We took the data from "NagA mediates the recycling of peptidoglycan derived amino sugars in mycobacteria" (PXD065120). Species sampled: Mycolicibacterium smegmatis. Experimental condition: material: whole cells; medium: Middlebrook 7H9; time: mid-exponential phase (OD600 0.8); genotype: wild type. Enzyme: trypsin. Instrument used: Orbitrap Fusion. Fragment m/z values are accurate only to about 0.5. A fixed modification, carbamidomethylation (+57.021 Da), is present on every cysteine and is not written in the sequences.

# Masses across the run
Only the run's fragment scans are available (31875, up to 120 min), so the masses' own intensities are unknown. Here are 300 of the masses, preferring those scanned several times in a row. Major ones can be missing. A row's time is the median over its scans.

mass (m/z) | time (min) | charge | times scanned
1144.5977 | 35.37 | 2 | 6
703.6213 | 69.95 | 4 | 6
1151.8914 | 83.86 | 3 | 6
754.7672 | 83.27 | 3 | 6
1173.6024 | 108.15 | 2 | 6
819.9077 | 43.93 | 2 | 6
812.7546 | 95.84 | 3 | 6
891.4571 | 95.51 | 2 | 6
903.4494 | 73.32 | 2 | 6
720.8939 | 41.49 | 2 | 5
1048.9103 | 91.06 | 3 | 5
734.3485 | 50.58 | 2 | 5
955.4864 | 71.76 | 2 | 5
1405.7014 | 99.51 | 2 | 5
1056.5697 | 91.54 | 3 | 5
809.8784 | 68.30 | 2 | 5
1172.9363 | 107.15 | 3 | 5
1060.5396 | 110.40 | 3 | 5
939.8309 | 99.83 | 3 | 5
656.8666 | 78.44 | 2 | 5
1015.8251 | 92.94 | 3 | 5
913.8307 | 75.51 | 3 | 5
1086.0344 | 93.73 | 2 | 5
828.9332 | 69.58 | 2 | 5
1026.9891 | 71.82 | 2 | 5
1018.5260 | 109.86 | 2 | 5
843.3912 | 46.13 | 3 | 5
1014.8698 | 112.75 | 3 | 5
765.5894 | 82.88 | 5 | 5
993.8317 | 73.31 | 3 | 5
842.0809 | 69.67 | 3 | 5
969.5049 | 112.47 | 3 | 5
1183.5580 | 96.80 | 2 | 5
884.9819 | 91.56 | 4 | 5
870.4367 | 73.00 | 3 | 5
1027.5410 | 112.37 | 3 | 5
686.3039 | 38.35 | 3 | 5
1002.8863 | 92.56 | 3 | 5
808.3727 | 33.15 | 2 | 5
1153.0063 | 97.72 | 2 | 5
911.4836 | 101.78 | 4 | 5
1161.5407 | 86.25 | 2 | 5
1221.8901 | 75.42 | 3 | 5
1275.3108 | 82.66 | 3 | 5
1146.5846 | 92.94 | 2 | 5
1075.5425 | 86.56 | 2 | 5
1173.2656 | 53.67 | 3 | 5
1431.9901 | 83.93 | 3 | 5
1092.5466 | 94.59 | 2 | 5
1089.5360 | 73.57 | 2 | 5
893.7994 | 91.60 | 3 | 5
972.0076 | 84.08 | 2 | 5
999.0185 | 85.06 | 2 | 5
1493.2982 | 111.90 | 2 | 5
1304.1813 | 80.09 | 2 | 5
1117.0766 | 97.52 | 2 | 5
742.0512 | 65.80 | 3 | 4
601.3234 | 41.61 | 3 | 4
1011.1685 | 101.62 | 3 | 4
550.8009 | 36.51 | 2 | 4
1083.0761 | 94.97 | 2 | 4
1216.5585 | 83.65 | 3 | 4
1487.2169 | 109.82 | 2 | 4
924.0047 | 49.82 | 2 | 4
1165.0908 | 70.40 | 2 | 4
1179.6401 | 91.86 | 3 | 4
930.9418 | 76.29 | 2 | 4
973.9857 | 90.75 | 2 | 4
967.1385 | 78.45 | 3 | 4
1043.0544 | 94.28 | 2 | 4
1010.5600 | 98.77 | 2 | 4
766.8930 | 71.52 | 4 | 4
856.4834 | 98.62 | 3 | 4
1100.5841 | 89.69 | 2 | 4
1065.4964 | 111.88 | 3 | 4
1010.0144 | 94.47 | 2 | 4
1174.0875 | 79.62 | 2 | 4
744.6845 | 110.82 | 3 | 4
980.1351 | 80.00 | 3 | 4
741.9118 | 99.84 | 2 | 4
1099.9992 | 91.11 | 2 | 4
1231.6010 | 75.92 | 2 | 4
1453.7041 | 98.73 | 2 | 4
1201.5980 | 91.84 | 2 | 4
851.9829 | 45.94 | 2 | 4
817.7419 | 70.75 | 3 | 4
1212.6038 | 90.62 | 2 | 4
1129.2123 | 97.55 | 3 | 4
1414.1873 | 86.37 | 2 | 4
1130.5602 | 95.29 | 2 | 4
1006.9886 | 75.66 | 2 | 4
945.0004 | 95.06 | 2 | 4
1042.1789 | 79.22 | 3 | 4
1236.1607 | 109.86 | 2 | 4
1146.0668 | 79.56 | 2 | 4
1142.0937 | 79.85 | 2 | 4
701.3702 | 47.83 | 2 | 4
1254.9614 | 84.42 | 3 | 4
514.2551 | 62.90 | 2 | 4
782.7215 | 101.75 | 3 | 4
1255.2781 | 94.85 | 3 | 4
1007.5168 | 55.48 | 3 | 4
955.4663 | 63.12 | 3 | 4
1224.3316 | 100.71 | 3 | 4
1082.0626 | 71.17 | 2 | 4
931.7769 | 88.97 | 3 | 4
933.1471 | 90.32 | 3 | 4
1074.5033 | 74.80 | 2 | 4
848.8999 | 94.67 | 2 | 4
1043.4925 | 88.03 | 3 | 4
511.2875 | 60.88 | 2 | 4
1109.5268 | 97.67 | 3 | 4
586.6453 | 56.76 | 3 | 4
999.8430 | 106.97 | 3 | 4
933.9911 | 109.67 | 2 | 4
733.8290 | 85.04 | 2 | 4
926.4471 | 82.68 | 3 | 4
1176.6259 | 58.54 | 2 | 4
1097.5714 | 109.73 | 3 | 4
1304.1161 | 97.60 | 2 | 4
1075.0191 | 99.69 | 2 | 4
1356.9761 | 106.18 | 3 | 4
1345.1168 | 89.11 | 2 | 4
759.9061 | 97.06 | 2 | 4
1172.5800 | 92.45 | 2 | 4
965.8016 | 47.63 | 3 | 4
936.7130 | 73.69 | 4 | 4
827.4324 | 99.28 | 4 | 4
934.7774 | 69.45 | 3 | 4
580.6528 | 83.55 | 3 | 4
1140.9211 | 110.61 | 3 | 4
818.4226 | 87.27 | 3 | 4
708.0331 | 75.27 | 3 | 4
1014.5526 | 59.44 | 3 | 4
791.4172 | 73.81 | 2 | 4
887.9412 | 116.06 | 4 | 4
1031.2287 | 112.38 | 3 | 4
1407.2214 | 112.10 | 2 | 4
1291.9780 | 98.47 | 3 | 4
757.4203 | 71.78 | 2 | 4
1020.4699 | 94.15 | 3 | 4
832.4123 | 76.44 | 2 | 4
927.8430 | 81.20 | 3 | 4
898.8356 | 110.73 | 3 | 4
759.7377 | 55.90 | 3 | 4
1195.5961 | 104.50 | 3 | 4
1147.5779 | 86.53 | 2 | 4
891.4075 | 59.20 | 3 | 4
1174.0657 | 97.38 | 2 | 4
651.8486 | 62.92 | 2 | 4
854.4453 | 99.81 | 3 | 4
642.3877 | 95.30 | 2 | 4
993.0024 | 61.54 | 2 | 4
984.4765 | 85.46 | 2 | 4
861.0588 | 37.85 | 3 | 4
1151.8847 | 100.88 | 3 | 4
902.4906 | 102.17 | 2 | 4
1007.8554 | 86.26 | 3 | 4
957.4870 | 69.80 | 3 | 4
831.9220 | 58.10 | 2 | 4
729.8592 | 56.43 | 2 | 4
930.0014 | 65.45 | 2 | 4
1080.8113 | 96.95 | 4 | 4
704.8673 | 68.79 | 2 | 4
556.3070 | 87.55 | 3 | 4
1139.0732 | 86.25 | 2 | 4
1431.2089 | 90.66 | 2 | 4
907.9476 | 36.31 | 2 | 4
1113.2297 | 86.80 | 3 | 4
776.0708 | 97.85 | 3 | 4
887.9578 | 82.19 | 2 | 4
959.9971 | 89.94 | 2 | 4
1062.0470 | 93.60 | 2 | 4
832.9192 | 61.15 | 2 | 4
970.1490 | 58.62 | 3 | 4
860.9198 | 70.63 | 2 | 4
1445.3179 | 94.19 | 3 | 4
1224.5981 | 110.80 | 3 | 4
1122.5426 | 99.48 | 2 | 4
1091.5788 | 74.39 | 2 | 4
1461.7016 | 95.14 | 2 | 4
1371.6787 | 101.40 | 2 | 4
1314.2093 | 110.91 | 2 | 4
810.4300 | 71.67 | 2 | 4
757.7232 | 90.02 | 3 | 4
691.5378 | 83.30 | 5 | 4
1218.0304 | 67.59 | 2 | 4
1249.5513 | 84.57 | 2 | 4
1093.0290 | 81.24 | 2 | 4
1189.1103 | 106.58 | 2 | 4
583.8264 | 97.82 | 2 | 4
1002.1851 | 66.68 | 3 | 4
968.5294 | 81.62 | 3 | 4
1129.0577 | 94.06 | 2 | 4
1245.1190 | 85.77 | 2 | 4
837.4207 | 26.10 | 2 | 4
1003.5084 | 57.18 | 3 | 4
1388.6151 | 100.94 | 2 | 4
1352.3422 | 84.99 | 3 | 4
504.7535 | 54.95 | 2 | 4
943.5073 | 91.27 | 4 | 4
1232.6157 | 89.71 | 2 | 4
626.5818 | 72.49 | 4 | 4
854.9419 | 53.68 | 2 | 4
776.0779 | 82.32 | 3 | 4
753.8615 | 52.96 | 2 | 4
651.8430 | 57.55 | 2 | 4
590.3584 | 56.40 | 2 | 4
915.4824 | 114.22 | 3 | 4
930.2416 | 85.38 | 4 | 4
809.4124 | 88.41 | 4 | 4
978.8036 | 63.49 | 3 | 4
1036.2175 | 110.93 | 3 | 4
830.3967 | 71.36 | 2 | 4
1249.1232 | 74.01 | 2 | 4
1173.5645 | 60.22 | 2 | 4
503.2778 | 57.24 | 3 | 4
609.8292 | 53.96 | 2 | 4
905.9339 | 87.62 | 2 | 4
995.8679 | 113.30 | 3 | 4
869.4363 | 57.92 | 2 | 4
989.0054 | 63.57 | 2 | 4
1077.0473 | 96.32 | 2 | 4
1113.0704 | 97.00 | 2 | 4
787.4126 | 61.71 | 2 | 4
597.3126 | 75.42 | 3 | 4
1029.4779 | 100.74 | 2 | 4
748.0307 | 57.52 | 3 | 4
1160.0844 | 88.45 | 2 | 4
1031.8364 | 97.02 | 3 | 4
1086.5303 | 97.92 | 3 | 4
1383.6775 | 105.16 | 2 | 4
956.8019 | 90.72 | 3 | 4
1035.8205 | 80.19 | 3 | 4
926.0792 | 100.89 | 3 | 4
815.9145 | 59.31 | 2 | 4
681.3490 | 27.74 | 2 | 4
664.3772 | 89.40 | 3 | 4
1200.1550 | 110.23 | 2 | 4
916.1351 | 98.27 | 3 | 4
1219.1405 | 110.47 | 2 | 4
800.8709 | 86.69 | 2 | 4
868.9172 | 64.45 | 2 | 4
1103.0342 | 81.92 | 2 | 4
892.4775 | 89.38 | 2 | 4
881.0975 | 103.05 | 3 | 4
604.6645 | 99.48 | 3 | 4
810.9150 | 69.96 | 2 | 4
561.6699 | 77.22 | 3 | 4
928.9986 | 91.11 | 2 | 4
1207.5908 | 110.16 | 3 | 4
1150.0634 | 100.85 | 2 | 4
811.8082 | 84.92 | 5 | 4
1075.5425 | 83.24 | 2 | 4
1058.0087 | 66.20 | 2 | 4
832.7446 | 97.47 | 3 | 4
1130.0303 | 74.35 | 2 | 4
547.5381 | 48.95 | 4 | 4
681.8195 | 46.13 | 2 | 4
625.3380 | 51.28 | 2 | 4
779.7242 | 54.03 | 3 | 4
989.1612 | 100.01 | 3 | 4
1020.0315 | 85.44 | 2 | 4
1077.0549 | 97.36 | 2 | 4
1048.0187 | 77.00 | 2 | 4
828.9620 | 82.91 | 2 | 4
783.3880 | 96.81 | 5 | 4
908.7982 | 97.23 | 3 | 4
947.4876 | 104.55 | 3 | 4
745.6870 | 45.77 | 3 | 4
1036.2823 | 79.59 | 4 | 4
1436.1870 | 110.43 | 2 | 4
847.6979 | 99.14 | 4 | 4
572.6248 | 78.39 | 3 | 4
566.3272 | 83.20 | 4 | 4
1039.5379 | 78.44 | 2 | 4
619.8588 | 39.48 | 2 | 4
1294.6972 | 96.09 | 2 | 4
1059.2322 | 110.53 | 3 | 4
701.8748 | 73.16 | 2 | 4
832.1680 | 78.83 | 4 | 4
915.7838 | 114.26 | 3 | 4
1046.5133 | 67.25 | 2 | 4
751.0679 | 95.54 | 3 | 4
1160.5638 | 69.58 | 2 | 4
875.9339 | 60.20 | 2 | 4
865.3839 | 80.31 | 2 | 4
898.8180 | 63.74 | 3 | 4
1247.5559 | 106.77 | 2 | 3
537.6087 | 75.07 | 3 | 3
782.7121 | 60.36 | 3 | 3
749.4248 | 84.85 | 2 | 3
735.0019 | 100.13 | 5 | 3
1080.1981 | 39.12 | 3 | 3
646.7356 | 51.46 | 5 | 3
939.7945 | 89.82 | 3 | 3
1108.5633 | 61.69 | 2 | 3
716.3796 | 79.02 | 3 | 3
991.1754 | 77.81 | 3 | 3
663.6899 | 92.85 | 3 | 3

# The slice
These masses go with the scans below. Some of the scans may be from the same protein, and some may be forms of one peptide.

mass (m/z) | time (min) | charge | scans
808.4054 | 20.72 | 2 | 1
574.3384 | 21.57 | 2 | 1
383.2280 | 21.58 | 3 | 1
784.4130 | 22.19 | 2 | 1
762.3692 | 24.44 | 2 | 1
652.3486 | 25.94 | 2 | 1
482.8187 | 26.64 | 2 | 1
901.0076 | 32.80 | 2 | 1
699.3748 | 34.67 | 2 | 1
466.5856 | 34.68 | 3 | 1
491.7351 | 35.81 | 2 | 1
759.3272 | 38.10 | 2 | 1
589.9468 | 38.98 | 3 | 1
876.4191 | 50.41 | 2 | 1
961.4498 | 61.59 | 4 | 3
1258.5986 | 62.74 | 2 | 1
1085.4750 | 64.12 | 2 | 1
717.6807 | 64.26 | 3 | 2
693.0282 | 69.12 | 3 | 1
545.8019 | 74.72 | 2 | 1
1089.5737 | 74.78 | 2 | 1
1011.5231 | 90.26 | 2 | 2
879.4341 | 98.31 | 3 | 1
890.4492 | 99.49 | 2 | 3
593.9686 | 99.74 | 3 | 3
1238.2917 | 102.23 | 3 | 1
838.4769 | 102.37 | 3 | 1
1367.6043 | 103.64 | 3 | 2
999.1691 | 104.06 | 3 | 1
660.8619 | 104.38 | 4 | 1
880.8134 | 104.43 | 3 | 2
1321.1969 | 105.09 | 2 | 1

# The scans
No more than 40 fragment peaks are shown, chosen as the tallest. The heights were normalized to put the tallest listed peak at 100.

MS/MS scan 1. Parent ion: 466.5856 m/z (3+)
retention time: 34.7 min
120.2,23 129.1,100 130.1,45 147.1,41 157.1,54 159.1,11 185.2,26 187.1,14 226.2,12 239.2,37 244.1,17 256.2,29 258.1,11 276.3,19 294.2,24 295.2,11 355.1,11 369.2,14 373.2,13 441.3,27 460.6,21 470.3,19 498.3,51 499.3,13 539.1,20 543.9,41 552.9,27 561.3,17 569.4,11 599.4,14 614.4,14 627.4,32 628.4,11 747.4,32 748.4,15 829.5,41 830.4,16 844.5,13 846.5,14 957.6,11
Interpreted peaks:
498.3 → b4
147.1 → y1
829.5 → b7
543.9 → b9-H2O++
239.2 → b2-NH3
627.4 → b5
256.2 → b2
441.3 → y3
552.9 → b9++
185.2 → b3++
294.2 → y2
120.2 → F immonium
460.6 → precursor-H2O+++
470.3 → a4 or b8-H2O++
830.4 → b7 13C
369.2 → b3 or b9+++
499.3 → b4 13C
569.4 → y4
628.4 → b5 13C
957.6 → b8
258.1 → y6+++
Shortlist: {"VRLEESDKFFK": 0.99}
Protein: DNA-directed RNA polymerase subunit beta' (rpoC, A0QS66)

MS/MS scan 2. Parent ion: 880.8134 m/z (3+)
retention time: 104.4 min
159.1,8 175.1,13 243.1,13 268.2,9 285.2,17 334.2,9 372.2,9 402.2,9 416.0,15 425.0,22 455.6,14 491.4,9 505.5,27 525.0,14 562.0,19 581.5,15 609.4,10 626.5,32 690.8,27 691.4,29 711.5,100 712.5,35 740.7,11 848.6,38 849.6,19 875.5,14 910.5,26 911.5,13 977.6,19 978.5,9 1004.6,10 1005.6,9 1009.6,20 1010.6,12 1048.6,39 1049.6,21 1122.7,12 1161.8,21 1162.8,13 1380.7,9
Interpreted peaks:
711.5 → y6
1048.6 → y9
848.6 → y7
712.5 → y6 13C
626.5 → b10++
505.5 → b8++
690.8 → b11++
910.5 → b7
425.0 → y7++
1161.8 → y10
1049.6 → y9 13C
1009.6 → b8
562.0 → b9++
977.6 → y8
849.6 → y7 13C
285.2 → b2
581.5 → y10++
525.0 → y9++
175.1 → y1
1162.8 → y10 13C
911.5 → b7 13C
1010.6 → b8 13C
1122.7 → b9
740.7 → b12++
609.4 → b5
1380.7 → b11
402.2 → y3
268.2 → b2-NH3
978.5 → y8 13C
159.1 → W immonium
Shortlist: {"QRPQVWDVLEEVIAEHPVLLNR": 0.99}
Protein: DNA-directed RNA polymerase subunit beta' (rpoC, A0QS66)

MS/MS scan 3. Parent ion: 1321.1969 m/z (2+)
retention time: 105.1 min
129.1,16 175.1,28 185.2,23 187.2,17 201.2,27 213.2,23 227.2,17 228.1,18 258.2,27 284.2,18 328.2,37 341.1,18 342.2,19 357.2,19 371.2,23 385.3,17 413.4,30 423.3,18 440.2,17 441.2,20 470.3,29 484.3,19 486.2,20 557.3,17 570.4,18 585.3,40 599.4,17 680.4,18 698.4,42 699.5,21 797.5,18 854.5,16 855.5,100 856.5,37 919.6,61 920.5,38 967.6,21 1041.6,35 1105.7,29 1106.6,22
Interpreted peaks:
919.6 → y8
698.4 → b7
920.5 → y8 13C
328.2 → b3
413.4 → a4
1105.7 → y10
470.3 → a5
175.1 → y1
213.2 → b2
185.2 → a2
1106.6 → y10 13C
967.6 → b10
699.5 → b7 13C
441.2 → b4
797.5 → b8
680.4 → b7-H2O
423.3 → b4-H2O or y3
599.4 → a6
854.5 → b9
Shortlist: {"LVDIGEAVGIVAAQSIGEPGTQLTM(+15.99)R": 0.90}
Protein: DNA-directed RNA polymerase subunit beta' (rpoC, A0QS66)

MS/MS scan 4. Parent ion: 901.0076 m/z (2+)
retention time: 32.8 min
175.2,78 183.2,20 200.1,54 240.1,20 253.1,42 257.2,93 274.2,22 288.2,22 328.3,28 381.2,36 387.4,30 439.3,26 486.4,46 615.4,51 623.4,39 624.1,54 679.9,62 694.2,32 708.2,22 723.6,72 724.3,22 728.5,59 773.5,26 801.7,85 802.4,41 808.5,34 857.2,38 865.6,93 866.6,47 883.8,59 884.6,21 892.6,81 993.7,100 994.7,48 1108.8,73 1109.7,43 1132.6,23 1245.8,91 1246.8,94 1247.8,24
Interpreted peaks:
993.7 → y8
865.6 → y7
257.2 → b3
1245.8 → y10
801.7 → y14++
175.2 → y1
1108.8 → y9
723.6 → y12++
679.9 → y11++
728.5 → y6
200.1 → b2
615.4 → y5
994.7 → y8 13C
866.6 → y7 13C
486.4 → y4
1109.7 → y9 13C
623.4 → y10++
808.5 → b8
387.4 → y3
328.3 → a4
708.2 → b13++
274.2 → y2
240.1 → b3-NH3
183.2 → b2-NH3
Shortlist: {"AQGVSIHDKHIEVIVR": 0.99}
Protein: DNA-directed RNA polymerase subunit beta' (rpoC, A0QS66)

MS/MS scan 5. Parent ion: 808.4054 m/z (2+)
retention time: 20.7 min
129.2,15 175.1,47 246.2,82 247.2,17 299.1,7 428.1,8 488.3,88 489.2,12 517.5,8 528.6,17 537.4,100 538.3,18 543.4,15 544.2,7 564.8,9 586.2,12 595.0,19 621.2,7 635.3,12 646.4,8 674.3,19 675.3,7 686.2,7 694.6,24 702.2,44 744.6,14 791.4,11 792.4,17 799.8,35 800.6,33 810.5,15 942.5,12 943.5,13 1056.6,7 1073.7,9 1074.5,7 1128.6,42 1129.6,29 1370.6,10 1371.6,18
Interpreted peaks:
537.4 → y9++
488.3 → y4
246.2 → y2
175.1 → y1
1128.6 → b10
799.8 → precursor-H2O++
1129.6 → b10 13C
674.3 → y6
595.0 → y10++
810.5 → b7-NH3
543.4 → b5
744.6 → y13++
942.5 → b8
489.2 → y4 13C
1370.6 → b12
564.8 → b10++
1073.7 → y9
428.1 → b4
299.1 → b3
621.2 → b11++
1056.6 → y9-NH3
1074.5 → y9 13C
675.3 → y6 13C
Shortlist: {"KAVEDQRDADLEAR": 0.99}
Protein: DNA-directed RNA polymerase subunit beta' (rpoC, A0QS66)

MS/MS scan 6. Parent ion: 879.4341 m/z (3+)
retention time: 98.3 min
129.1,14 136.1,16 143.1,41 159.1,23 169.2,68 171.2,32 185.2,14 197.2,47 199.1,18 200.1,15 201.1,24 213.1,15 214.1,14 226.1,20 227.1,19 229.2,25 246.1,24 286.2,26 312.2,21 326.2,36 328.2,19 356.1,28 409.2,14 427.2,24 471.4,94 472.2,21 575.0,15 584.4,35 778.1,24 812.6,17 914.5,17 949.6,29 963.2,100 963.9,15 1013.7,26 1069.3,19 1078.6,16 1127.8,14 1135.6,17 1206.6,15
Interpreted peaks:
963.2 → y16++
471.4 → y4
143.1 → a2
584.4 → y5
171.2 → b2
949.6 → y8
1013.7 → y17++
286.2 → b3
229.2 → y2-NH3
246.1 → y2
159.1 → W immonium
472.2 → y4 13C
914.5 → y15++
1135.6 → y9
812.6 → y7
136.1 → Y immonium
1206.6 → y10
129.1 → y1-H2O
1127.8 → y19++
Shortlist: {"GLDPVETPEEYEAAWHEVLPQVK": 0.99}
Protein: Protein translocase subunit SecA 1 (secA1, P71533)

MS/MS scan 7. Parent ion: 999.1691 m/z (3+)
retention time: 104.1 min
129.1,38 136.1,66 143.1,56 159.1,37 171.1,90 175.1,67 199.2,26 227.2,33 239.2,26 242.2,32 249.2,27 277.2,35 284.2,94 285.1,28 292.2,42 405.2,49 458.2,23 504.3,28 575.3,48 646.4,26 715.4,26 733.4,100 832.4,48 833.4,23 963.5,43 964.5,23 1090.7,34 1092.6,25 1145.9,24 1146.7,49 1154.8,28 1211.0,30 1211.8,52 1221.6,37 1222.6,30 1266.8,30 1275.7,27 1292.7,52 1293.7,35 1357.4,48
Interpreted peaks:
733.4 → y7
284.2 → b3
171.1 → b2
175.1 → y1
136.1 → Y immonium
143.1 → a2
1292.7 → y12
575.3 → y5 or b5
832.4 → y8
963.5 → y9
1221.6 → y11
1293.7 → y12 13C
1090.7 → y20++
1222.6 → y11 13C
1211.0 → y22++ or b22++
1266.8 → y23-NH3++
504.3 → y4
1154.8 → y21++
646.4 → y6
715.4 → y7-H2O
1092.6 → y10
1145.9 → y21-H2O++ or y21-NH3++
964.5 → y9 13C
833.4 → y8 13C
Shortlist: {"AVLYQLQESVDTDKLAEEMVSAATIDR": 0.99}
Protein: Uncharacterized protein (MSMEG_4476, A0R0R1)

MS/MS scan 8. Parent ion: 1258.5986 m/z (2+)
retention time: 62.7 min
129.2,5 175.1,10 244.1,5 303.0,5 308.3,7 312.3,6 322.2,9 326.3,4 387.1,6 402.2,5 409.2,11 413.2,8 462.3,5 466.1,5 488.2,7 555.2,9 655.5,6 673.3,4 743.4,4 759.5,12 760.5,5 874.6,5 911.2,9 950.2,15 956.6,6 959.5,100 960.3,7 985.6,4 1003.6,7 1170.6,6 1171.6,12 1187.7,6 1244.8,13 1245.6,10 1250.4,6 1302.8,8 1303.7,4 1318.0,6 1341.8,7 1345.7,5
Interpreted peaks:
959.5 → y18++
950.2 → y18-H2O++
1244.8 → y12
759.5 → y7
1171.6 → b11
175.1 → y1
1245.6 → y12 13C
1003.6 → y9
1170.6 → y11-NH3
1187.7 → y11
303.0 → y2
1345.7 → y13
402.2 → y3
760.5 → y7 13C
874.6 → y8
673.3 → y13++
Shortlist: {"GIDNEAPPLTYTGPSEDGTAQVQR": 0.90}
Protein: Protein translocase subunit SecA 1 (secA1, P71533)

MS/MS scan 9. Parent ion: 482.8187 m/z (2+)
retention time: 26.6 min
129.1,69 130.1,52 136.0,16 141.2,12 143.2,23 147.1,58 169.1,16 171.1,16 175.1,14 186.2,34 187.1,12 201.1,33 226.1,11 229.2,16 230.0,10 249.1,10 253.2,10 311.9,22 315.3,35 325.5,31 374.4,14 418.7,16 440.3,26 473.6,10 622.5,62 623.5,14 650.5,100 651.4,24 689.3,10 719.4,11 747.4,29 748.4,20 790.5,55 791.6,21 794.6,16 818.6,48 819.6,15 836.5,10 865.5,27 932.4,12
Interpreted peaks:
650.5 → b6
129.1 → y1-H2O
147.1 → y1
818.6 → b8
315.3 → y3
201.1 → y2-NH3
747.4 → b7
865.5 → y8
440.3 → b4
651.4 → b6 13C
143.2 → a2
171.1 → b2
794.6 → y7
819.6 → b8 13C
374.4 → b7++
Shortlist: {"VAIRPLPAK": 0.99}
Protein: 5,10-methylenetetrahydromethanopterin reductase (MSMEG_2456, A0QV58)

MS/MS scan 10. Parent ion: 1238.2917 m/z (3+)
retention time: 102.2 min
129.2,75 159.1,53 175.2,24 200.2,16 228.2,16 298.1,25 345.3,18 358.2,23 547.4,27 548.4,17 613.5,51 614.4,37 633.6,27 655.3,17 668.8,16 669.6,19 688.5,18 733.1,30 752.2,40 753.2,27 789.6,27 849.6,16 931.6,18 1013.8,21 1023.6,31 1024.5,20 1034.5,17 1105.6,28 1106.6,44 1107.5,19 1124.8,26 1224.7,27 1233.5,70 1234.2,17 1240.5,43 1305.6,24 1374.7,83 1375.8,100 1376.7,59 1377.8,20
Interpreted peaks:
1374.7 → y13
159.1 → W immonium
613.5 → b5
752.2 → y14++
1023.6 → b9
733.1 → b13++
1105.6 → y10
1224.7 → y22++
633.6 → b11++
789.6 → b14++ or b7-H2O
547.4 → y5
175.2 → y1
1024.5 → b9 13C
345.3 → y3
1034.5 → y9
668.8 → b12++
Shortlist: {"LTELRPPTDLEAQLFENGWKPGDAWTAETTLGR": 0.90}
Protein: DNA-directed RNA polymerase subunit beta' (rpoC, A0QS66)

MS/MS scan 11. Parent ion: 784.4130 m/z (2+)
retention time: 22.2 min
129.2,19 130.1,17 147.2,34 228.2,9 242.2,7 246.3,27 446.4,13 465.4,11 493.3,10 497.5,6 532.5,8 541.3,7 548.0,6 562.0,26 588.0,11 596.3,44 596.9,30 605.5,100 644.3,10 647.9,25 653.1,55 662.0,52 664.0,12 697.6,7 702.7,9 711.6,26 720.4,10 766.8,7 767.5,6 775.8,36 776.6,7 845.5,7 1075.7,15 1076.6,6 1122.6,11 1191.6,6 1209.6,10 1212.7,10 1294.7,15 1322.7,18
Interpreted peaks:
605.5 → b11++
653.1 → b12-H2O++
662.0 → b12++
596.3 → b11-H2O++
775.8 → precursor-H2O++
147.2 → y1
246.3 → y2
562.0 → b10++
711.6 → b13++ or y12-H2O++
129.2 → b2
1322.7 → b12
1075.7 → y9
1294.7 → a12
446.4 → y4
664.0 → y11++
465.4 → a5
1122.6 → b10
1209.6 → b11
1212.7 → y10
720.4 → y12++
493.3 → b5
228.2 → y2-H2O
845.5 → y7
242.2 → b3
1191.6 → b11-H2O
497.5 → b9++
1076.6 → y9 13C
Shortlist: {"GALNHTERNESLVK": 0.99}
Protein: DNA-directed RNA polymerase subunit beta' (rpoC, A0QS66)

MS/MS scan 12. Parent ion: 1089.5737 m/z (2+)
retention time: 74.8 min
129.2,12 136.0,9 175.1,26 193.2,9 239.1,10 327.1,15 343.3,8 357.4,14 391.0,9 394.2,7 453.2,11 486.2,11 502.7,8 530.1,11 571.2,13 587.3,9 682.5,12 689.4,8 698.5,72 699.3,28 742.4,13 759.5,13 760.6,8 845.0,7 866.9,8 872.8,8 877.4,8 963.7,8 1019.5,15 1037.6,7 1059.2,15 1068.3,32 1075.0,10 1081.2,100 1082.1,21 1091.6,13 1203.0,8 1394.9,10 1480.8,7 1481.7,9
Interpreted peaks:
698.5 → b6
699.3 → b6 13C
175.1 → y1
1019.5 → y9
357.4 → b3
742.4 → y7-NH3
759.5 → y7
129.2 → a1
239.1 → b2-NH3
587.3 → y5-H2O
760.6 → y7 13C
1480.8 → y14
Shortlist: {"RVTIIDSGSTEFLPGSLTER": 0.90}
Protein: DNA-directed RNA polymerase subunit beta' (rpoC, A0QS66)

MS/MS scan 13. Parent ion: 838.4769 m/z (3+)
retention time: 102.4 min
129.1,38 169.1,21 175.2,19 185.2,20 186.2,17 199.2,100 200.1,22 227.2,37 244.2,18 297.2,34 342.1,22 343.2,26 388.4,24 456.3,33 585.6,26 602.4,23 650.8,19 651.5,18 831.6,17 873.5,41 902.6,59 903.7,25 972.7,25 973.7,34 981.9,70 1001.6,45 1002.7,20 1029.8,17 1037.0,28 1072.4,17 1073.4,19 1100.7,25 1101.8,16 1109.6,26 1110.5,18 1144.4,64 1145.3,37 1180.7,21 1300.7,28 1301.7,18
Interpreted peaks:
199.2 → a2
1144.4 → y20++
902.6 → y8
1001.6 → y9
873.5 → y15++
129.1 → y1-H2O
227.2 → b2
456.3 → b4
1300.7 → b11
585.6 → b10++
903.7 → y8 13C
1100.7 → y10
388.4 → y3
602.4 → y5
1002.7 → y9 13C
650.8 → b11++
1301.7 → b11 13C
1029.8 → y18++
831.6 → y7
1101.8 → y10 13C
Shortlist: {"IINDLAERFPMIVVAQTVDKLK": 0.99}
Protein: DNA-directed RNA polymerase subunit beta' (rpoC, A0QS66)

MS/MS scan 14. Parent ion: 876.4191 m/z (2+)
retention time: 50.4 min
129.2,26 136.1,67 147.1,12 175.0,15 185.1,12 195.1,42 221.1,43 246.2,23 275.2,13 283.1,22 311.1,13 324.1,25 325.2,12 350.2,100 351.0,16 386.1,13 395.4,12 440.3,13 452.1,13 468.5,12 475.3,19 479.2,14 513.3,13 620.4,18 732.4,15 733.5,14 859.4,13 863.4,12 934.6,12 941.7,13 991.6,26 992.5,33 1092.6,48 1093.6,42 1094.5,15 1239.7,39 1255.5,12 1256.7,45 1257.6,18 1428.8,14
Interpreted peaks:
350.2 → b3
1092.6 → y11
221.1 → b2
1093.6 → y11 13C
1239.7 → y12
129.2 → y1-H2O
991.6 → y10
475.3 → y4
620.4 → y12++
351.0 → b3 13C
732.4 → y7
275.2 → y2
513.3 → b4
147.1 → y1
863.4 → y8
934.6 → y9
Shortlist: {"YGEYFTGAMGAESIKK": 0.99}
Protein: DNA-directed RNA polymerase subunit beta' (rpoC, A0QS66)

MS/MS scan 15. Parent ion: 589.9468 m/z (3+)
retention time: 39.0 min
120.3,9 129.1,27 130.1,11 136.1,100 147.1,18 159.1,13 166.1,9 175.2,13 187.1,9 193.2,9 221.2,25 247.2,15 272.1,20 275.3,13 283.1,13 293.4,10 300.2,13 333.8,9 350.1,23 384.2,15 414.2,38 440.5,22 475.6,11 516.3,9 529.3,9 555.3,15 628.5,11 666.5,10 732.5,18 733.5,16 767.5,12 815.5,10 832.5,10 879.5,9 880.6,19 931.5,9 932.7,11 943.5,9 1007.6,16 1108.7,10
Relative to scan 14, the neutral mass is about 15.99 Da heavier. The peaks in common include that scan's b2, b3, y1, y2 and y7. Moved by the same mass, divided by the ion's charge: scan 14's y8 to 879.5, y10 to 1007.6, y11 to 1108.7, y12++ to 628.5.
Interpreted peaks:
136.1 → Y immonium
129.1 → y1-H2O
221.2 → b2
350.1 → b3
440.5 → y8++
732.5 → y7
147.1 → y1
1007.6 → y10
275.3 → y2
628.5 → y12++
1108.7 → y11
879.5 → y8
193.2 → a2
120.3 → F immonium
Shortlist: {"YGEYFTGAM(+15.99)GAESIKK": 0.99}
Protein: DNA-directed RNA polymerase subunit beta' (rpoC, A0QS66)

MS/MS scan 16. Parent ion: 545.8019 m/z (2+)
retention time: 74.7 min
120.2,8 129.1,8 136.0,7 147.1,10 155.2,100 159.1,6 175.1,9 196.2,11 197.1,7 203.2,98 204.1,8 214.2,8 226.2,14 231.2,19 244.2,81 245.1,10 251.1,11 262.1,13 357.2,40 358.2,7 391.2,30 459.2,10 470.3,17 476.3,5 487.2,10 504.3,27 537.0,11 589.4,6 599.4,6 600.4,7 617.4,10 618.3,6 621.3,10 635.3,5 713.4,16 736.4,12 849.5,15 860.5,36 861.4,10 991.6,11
Interpreted peaks:
203.2 → a2
244.2 → y2
357.2 → y3
860.5 → y7
231.2 → b2
470.3 → y4
713.4 → y6
226.2 → y2-H2O
991.6 → y8
537.0 → precursor-H2O++
147.1 → y1
487.2 → y8-H2O++
861.4 → y7 13C
621.3 → b5
129.1 → y1-H2O
120.2 → F immonium
358.2 → y3 13C
599.4 → y5
Shortlist: {"VMFNELLPK": 0.99}
Protein: DNA-directed RNA polymerase subunit beta' (rpoC, A0QS66)

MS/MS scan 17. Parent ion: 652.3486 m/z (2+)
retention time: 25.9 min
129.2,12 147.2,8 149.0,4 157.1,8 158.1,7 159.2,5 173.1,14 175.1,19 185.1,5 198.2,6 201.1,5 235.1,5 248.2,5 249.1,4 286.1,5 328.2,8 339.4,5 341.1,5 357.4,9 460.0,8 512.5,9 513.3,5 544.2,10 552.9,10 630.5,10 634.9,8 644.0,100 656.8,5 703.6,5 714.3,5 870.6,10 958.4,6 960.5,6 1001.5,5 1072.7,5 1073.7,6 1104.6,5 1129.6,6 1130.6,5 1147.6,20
Interpreted peaks:
1147.6 → y12
175.1 → y1
129.2 → a1
870.6 → b9
328.2 → b7++
157.1 → y1-H2O
1073.7 → y11-NH3
286.1 → y3-NH3
Shortlist: {"RGAVTVATNMAGR": 0.99}
Protein: Protein translocase subunit SecA 1 (secA1, P71533)

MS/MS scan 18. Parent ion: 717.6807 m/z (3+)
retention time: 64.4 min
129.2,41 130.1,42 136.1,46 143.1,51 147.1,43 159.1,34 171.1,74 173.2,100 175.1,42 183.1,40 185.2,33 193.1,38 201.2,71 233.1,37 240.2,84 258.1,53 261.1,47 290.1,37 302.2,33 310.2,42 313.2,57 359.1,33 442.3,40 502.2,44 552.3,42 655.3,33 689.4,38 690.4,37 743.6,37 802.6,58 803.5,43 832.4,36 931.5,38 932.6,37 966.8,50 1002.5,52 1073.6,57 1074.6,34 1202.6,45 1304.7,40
Interpreted peaks:
173.2 → a2
240.2 → b3-H2O
201.2 → b2
802.6 → y6
1073.6 → y9
258.1 → b3
1002.5 → y8
136.1 → Y immonium
1202.6 → y10
147.1 → y1
310.2 → y2
552.3 → y4
183.1 → b2-H2O
689.4 → y5
931.5 → y7
1074.6 → y9 13C
Shortlist: {"LSGMTGTAETEAAELHEIYK": 0.99}
Protein: Protein translocase subunit SecA 1 (secA1, P71533)

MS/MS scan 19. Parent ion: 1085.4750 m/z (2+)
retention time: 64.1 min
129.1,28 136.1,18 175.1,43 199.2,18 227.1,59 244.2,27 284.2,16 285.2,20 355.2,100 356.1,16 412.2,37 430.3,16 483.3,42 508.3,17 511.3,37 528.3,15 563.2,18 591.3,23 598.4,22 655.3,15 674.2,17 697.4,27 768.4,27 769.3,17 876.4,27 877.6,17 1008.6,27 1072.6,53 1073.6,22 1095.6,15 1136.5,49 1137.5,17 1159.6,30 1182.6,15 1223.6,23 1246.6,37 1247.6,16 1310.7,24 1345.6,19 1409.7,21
Interpreted peaks:
1136.5 → y10
175.1 → y1
768.4 → y6
697.4 → b7
1310.7 → y12
1223.6 → y11
598.4 → b6
136.1 → Y immonium
508.3 → y4
769.3 → y6 13C
1137.5 → y10 13C
284.2 → b3
655.3 → y5
Shortlist: {"DAPEQGVYSSPAEAIM(+15.99)AM(+15.99)DR": 0.99}
Protein: DNA-directed RNA polymerase subunit beta' (rpoC, A0QS66)

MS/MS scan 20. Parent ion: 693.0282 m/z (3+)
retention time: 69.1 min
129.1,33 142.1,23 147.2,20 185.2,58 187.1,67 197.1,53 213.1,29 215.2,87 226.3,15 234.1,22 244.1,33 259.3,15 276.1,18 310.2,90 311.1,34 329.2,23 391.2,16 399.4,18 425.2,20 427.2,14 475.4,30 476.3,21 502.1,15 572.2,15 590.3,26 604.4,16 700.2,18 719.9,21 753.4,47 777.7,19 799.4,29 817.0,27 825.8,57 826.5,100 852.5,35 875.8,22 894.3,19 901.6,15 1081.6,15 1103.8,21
Interpreted peaks:
310.2 → b3-H2O
215.2 → b2
187.1 → a2
825.8 → y15++
197.1 → b2-H2O
753.4 → y6
852.5 → y7
129.1 → y1-H2O
475.4 → y4
817.0 → y15-H2O++
590.3 → y5
329.2 → y3-H2O
234.1 → y2
875.8 → y16++
719.9 → y13++
147.2 → y1
777.7 → y14++
604.4 → b12-H2O++
427.2 → b4
Shortlist: {"ITIVPDDGGEEVVYDKLSK": 0.99}
Protein: DNA-directed RNA polymerase subunit beta' (rpoC, A0QS66)

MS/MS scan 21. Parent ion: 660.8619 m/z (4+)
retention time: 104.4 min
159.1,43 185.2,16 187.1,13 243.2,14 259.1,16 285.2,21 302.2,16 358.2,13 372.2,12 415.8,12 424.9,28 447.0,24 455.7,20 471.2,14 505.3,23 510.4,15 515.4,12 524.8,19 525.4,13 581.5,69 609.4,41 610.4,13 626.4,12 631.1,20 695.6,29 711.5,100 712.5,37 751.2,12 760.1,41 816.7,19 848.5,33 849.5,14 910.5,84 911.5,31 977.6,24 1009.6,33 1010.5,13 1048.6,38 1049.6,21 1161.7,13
Same neutral mass as scan 2, in a different charge state and at about the same time. Recurring here: that scan's y6, y7, y7++, y8, y9, y9++, y10 and y10++.
Interpreted peaks:
711.5 → y6
910.5 → b7
581.5 → y10++
159.1 → W immonium
760.1 → y13++
609.4 → b5
1048.6 → y9
712.5 → y6 13C
848.5 → y7
1009.6 → b8
911.5 → b7 13C
695.6 → y12++
424.9 → y7++
977.6 → y8
505.3 → b8++
285.2 → b2
1049.6 → y9 13C
631.1 → y11++
455.7 → b7++
524.8 → y9++
816.7 → y14++
510.4 → b4
849.5 → y7 13C
1161.7 → y10
1010.5 → b8 13C
610.4 → b5 13C
515.4 → y4
751.2 → y13-H2O++
626.4 → b10++
Shortlist: {"QRPQVWDVLEEVIAEHPVLLNR": 0.99}
Protein: DNA-directed RNA polymerase subunit beta' (rpoC, A0QS66)

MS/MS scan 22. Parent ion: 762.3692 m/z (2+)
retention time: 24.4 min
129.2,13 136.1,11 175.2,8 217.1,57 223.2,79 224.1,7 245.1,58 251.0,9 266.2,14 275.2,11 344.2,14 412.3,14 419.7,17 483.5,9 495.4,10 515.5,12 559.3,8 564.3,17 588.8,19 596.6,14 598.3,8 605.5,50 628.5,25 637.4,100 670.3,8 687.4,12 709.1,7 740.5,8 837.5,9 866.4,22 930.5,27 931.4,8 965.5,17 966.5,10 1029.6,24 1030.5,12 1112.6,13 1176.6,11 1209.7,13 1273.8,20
Interpreted peaks:
637.4 → y10++
223.2 → a2
930.5 → y7
628.5 → y10-H2O++
1029.6 → y8
1273.8 → y10
588.8 → y9++
965.5 → b8
412.3 → y3
129.2 → y1-H2O
1112.6 → b9
1030.5 → y8 13C
687.4 → y5
515.5 → y8++
136.1 → Y immonium
275.2 → y2
1176.6 → y9
495.4 → b4
966.5 → b8 13C
837.5 → b7
251.0 → b2
559.3 → y4
670.3 → y5-NH3
931.4 → y7 13C
Shortlist: {"SYPFVNEQM(+15.99)HKK": 0.99}
Protein: DNA-directed RNA polymerase subunit beta' (rpoC, A0QS66)

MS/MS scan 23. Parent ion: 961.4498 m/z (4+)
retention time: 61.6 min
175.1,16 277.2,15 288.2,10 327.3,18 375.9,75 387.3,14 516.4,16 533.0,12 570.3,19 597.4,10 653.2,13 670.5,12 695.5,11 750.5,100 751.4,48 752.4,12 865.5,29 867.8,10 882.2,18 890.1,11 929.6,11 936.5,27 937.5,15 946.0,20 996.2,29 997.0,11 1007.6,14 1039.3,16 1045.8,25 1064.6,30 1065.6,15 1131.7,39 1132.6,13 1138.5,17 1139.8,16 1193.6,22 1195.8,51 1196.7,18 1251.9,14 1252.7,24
Interpreted peaks:
750.5 → y6
375.9 → y6++
1195.8 → y22++ or b23++
751.4 → y6 13C
1131.7 → b22++
1064.6 → y10
996.2 → b19++
865.5 → y7
936.5 → y8
1045.8 → b20++
1193.6 → y11
327.3 → y5++
882.2 → b17++
1138.5 → b11
516.4 → y4
175.1 → y1
1065.6 → y10 13C
937.5 → y8 13C
387.3 → y3
1007.6 → y9
533.0 → y10++
695.5 → b6
288.2 → y2
597.4 → y11++
Shortlist: {"VITHEDGTEGVLSDGDHVEVGDQLM(+15.99)EGAADPHEVLR": 0.99}
Protein: DNA-directed RNA polymerase subunit beta' (rpoC, A0QS66)

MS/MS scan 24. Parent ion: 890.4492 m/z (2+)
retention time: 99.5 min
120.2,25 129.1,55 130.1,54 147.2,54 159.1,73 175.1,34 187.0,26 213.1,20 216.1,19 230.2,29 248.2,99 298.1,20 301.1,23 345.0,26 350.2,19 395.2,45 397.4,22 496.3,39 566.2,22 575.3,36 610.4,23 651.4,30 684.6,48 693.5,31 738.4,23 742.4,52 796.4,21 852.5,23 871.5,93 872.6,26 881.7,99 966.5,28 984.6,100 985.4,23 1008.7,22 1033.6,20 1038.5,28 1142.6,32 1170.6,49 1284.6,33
Interpreted peaks:
984.6 → b8
881.7 → precursor-H2O++
248.2 → y2
871.5 → b7
159.1 → W immonium
129.1 → y1-H2O
147.2 → y1
742.4 → b6
1170.6 → b9
395.2 → y3
496.3 → y4
1284.6 → b10
693.5 → b11++
230.2 → y2-H2O
966.5 → b8-H2O
1038.5 → y8
872.6 → b7 13C
120.2 → F immonium
610.4 → y5 or b5-NH3
985.4 → b8 13C
796.4 → y6
Shortlist: {"ELDRLDEIWNTFTK": 0.99}
Protein: DNA-directed RNA polymerase subunit beta' (rpoC, A0QS66)

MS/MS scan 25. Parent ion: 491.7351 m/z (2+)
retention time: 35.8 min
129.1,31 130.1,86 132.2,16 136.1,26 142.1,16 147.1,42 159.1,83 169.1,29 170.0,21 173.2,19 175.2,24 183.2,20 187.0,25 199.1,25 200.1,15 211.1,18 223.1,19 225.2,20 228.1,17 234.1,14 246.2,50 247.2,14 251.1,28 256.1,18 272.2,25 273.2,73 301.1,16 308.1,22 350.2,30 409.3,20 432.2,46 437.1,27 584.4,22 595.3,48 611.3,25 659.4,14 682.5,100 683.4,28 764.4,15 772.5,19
Interpreted peaks:
682.5 → y6
130.1 → y1-NH3
159.1 → W immonium
273.2 → a2
246.2 → y2
595.3 → y5
432.2 → y4
147.1 → y1
129.1 → y1-H2O
683.4 → y6 13C
136.1 → Y immonium
228.1 → y2-H2O
301.1 → b2
Shortlist: {"NWSYGEVK": 0.99}
Protein: DNA-directed RNA polymerase subunit beta' (rpoC, A0QS66)

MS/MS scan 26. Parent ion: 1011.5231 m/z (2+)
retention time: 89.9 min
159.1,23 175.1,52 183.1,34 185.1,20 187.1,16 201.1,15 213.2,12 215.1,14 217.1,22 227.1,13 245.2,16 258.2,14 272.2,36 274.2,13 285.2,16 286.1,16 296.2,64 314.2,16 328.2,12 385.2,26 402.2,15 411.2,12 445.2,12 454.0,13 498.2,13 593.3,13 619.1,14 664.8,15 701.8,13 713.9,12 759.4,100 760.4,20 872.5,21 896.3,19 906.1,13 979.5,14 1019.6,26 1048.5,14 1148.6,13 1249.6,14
Against scan 12, the neutral mass is about 156.10 Da lighter. Shared peaks include scan 12's y1, y7 and y9. Shifted by that mass: that scan's b3 to 201.1 (b2 here).
Interpreted peaks:
759.4 → y7
296.2 → b3-H2O
175.1 → y1
183.1 → b2-H2O
1019.6 → y9
872.5 → y8
760.4 → y7 13C
314.2 → b3
286.1 → y2-H2O or a3
201.1 → b2
1249.6 → y11
1148.6 → y10
Shortlist: {"VTIIDSGSTEFLPGSLTER": 0.90}
Protein: DNA-directed RNA polymerase subunit beta' (rpoC, A0QS66)

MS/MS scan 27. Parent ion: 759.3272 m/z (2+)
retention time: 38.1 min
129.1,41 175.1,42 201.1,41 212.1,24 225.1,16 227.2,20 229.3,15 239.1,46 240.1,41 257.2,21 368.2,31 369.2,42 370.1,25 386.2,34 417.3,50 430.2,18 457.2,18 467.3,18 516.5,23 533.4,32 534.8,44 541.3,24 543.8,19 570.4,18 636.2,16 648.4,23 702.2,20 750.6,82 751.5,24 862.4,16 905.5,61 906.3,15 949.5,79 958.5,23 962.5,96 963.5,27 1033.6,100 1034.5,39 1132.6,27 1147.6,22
Interpreted peaks:
750.6 → precursor-H2O++
949.5 → y8
175.1 → y1
533.4 → y4
541.3 → a5
212.1 → b2-H2O
648.4 → y5
516.5 → y4-NH3
702.2 → y12++
543.8 → y9++
570.4 → y10-H2O++
862.4 → y7
Shortlist: {"DNMAHSVDDMVQR": 0.98}
Protein: Protein translocase subunit SecA 1 (secA1, P71533)

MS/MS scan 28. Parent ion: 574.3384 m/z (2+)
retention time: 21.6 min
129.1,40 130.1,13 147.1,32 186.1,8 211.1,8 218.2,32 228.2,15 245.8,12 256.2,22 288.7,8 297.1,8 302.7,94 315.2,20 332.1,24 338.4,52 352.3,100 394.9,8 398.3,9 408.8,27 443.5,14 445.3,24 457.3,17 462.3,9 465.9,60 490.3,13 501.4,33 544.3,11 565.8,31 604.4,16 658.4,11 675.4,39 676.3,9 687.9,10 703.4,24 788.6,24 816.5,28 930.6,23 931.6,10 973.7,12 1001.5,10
Interpreted peaks:
352.3 → b6++
302.7 → b5++
465.9 → b8++
129.1 → a1 or y1-H2O
501.4 → b9++
218.2 → y2
147.1 → y1
565.8 → precursor-H2O++
816.5 → b7
408.8 → b7++
703.4 → b6
445.3 → y4
332.1 → y3
930.6 → b8
256.2 → b2
315.2 → y3-NH3
604.4 → b5
228.2 → a2
490.3 → b4
658.4 → y6
544.3 → y5
931.6 → b8 13C
1001.5 → b9
462.3 → a4
398.3 → y7++
Shortlist: {"RVPHNVLNAK": 0.99}
Protein: Protein translocase subunit SecA 1 (secA1, P71533)

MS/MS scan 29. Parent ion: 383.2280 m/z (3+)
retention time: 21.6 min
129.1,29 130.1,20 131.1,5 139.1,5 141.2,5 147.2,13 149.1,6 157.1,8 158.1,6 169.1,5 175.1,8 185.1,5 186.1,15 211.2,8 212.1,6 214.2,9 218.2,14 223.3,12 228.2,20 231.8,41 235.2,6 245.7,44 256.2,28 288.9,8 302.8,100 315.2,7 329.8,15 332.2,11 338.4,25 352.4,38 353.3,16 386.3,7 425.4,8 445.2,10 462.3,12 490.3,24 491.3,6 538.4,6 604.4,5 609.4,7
Same neutral mass as scan 28, at another charge and at about the same time. Recurring here: that scan's b4, b5, b5++, b6++, y1, y2, y3 and y4.
Interpreted peaks:
302.8 → b5++
245.7 → b4++
352.4 → b6++
129.1 → a1 or y1-H2O
256.2 → b2
490.3 → b4
228.2 → a2
329.8 → y6++
218.2 → y2
147.2 → y1
462.3 → a4
223.3 → y4++
332.2 → y3
445.2 → y4
315.2 → y3-NH3
491.3 → b4 13C
604.4 → b5
Shortlist: {"RVPHNVLNAK": 0.99}
Protein: Protein translocase subunit SecA 1 (secA1, P71533)

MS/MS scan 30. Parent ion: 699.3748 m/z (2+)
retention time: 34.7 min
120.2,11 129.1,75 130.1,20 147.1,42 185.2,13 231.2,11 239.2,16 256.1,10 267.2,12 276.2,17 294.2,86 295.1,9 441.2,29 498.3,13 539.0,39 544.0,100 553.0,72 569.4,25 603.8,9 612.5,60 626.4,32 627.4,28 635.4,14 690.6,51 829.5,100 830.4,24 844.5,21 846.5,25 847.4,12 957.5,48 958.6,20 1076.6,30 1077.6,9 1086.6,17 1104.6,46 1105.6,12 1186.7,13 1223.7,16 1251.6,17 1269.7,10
The same neutral mass as scan 1, in a different charge state and at about the same time. Recurring here: that scan's b5, b7, b8, b9++, y1, y2, y3 and y4.
Interpreted peaks:
829.5 → b7
294.2 → y2
129.1 → y1-H2O
553.0 → b9++
690.6 → precursor-H2O++
957.5 → b8
1104.6 → b9
147.1 → y1
626.4 → b10++
1076.6 → a9
441.2 → y3
627.4 → b5
569.4 → y4
830.4 → b7 13C
958.6 → b8 13C
1251.6 → b10
1086.6 → b9-H2O
276.2 → y2-H2O
239.2 → b2-NH3
1223.7 → a10
498.3 → b4
1105.6 → b9 13C
120.2 → F immonium
256.1 → b2
Shortlist: {"VRLEESDKFFK": 0.99}
Protein: DNA-directed RNA polymerase subunit beta' (rpoC, A0QS66)

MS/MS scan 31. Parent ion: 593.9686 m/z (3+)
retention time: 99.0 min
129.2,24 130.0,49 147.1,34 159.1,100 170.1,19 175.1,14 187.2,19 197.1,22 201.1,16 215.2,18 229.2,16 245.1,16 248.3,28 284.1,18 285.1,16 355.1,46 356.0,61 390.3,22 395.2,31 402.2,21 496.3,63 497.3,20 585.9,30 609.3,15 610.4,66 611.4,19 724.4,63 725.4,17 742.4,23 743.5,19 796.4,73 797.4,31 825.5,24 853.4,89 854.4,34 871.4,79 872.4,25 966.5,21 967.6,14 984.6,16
The same neutral mass as scan 24, at another charge. Shared peaks include scan 24's b6, b7, b8, y1, y2, y3, y4 and y6.
Interpreted peaks:
159.1 → W immonium
853.4 → b7-H2O
871.4 → b7
796.4 → y6
610.4 → y5
724.4 → b6-H2O
496.3 → y4
147.1 → y1
854.4 → b7-H2O 13C
395.2 → y3
797.4 → y6 13C
585.9 → b9++
248.3 → y2
872.4 → b7 13C
129.2 → y1-H2O
742.4 → b6
966.5 → b8-H2O
497.3 → y4 13C
611.4 → y5 13C
215.2 → a2
725.4 → b6-H2O 13C
984.6 → b8
609.3 → b5-H2O
967.6 → b8-H2O 13C
Shortlist: {"ELDRLDEIWNTFTK": 0.99}
Protein: DNA-directed RNA polymerase subunit beta' (rpoC, A0QS66)

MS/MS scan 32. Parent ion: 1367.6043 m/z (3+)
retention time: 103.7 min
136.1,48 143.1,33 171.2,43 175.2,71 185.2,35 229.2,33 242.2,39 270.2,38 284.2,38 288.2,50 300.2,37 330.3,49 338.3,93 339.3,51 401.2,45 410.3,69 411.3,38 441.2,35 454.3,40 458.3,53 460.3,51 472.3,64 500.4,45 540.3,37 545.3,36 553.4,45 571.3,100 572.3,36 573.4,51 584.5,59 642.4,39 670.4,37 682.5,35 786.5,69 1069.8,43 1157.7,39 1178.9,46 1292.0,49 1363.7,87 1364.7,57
Interpreted peaks:
338.3 → y2
1363.7 → y11
175.2 → y1
1364.7 → y11 13C
573.4 → b6-H2O
136.1 → Y immonium
540.3 → y4
682.5 → y11++
143.1 → b2
Shortlist: {"AAAYTIPSYEDQYYSPDFGQATGAAVPLDDYGYSDYR": 0.60}
Protein: DNA-directed RNA polymerase subunit beta' (rpoC, A0QS66), if the peptide is right

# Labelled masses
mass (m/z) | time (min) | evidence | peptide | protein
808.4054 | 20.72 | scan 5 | KAVEDQRDADLEAR | rpoC
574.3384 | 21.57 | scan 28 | RVPHNVLNAK | secA1
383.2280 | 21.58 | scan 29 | RVPHNVLNAK | secA1
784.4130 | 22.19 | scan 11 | GALNHTERNESLVK | rpoC
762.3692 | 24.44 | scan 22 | SYPFVNEQM(+15.99)HKK | rpoC
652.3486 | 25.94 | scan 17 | RGAVTVATNMAGR | secA1
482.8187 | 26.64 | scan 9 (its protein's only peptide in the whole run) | VAIRPLPAK | 5,10-methylenetetrahydromethanopterin reductase (A0QV58) (rests on one peptide)
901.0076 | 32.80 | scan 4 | AQGVSIHDKHIEVIVR | rpoC
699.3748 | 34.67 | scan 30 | VRLEESDKFFK | rpoC
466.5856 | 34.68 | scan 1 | VRLEESDKFFK | rpoC
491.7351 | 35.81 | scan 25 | NWSYGEVK | rpoC
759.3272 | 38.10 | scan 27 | DNMAHSVDDMVQR | secA1
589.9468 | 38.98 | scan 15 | YGEYFTGAM(+15.99)GAESIKK | rpoC
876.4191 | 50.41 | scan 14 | YGEYFTGAMGAESIKK | rpoC
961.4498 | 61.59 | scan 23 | VITHEDGTEGVLSDGDHVEVGDQLM(+15.99)EGAADPHEVLR | rpoC
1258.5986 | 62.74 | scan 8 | GIDNEAPPLTYTGPSEDGTAQVQR | secA1
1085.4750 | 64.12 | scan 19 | DAPEQGVYSSPAEAIM(+15.99)AM(+15.99)DR | rpoC
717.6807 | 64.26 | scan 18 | LSGMTGTAETEAAELHEIYK | secA1
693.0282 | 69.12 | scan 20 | ITIVPDDGGEEVVYDKLSK | rpoC
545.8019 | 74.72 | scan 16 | VMFNELLPK | rpoC
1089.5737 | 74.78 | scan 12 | RVTIIDSGSTEFLPGSLTER | rpoC
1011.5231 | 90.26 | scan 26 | VTIIDSGSTEFLPGSLTER | rpoC
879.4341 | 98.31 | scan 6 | GLDPVETPEEYEAAWHEVLPQVK | secA1
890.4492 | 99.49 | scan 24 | ELDRLDEIWNTFTK | rpoC
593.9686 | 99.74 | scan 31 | ELDRLDEIWNTFTK | rpoC
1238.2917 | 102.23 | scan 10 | LTELRPPTDLEAQLFENGWKPGDAWTAETTLGR | rpoC
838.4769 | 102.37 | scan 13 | IINDLAERFPMIVVAQTVDKLK | rpoC
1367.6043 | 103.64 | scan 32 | AAAYTIPSYEDQYYSPDFGQATGAAVPLDDYGYSDYR (uncertain) | rpoC, if the peptide is right
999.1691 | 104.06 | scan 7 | AVLYQLQESVDTDKLAEEMVSAATIDR | Uncharacterized protein (A0R0R1)
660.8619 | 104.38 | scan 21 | QRPQVWDVLEEVIAEHPVLLNR | rpoC
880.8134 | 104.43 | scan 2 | QRPQVWDVLEEVIAEHPVLLNR | rpoC
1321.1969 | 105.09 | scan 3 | LVDIGEAVGIVAAQSIGEPGTQLTM(+15.99)R | rpoC

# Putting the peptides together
- Scans 1, 2, 3, 4, 5, 10, 11, 12, 13, 14, 15, 16, 19, 20, 21, 22, 23, 24, 25, 26, 30 and 31: 18 peptides of DNA-directed RNA polymerase subunit beta' (rpoC, A0QS66). These scans cover residues 22-29, 160-173, 215-228, 248-263, 479-500, 605-624, 637-690, 695-716, 762-775, 987-1012, 1054-1083, 1089-1124, 1145-1160 and 1165-1184 of its 1317 residues. Scan 32 may belong here too.
- Scans 6, 8, 17, 18, 27, 28 and 29: 6 peptides of Protein translocase subunit SecA 1 (secA1, P71533). These scans cover residues 185-197, 365-384, 451-460, 475-487, 509-531 and 892-915 of its 953 residues.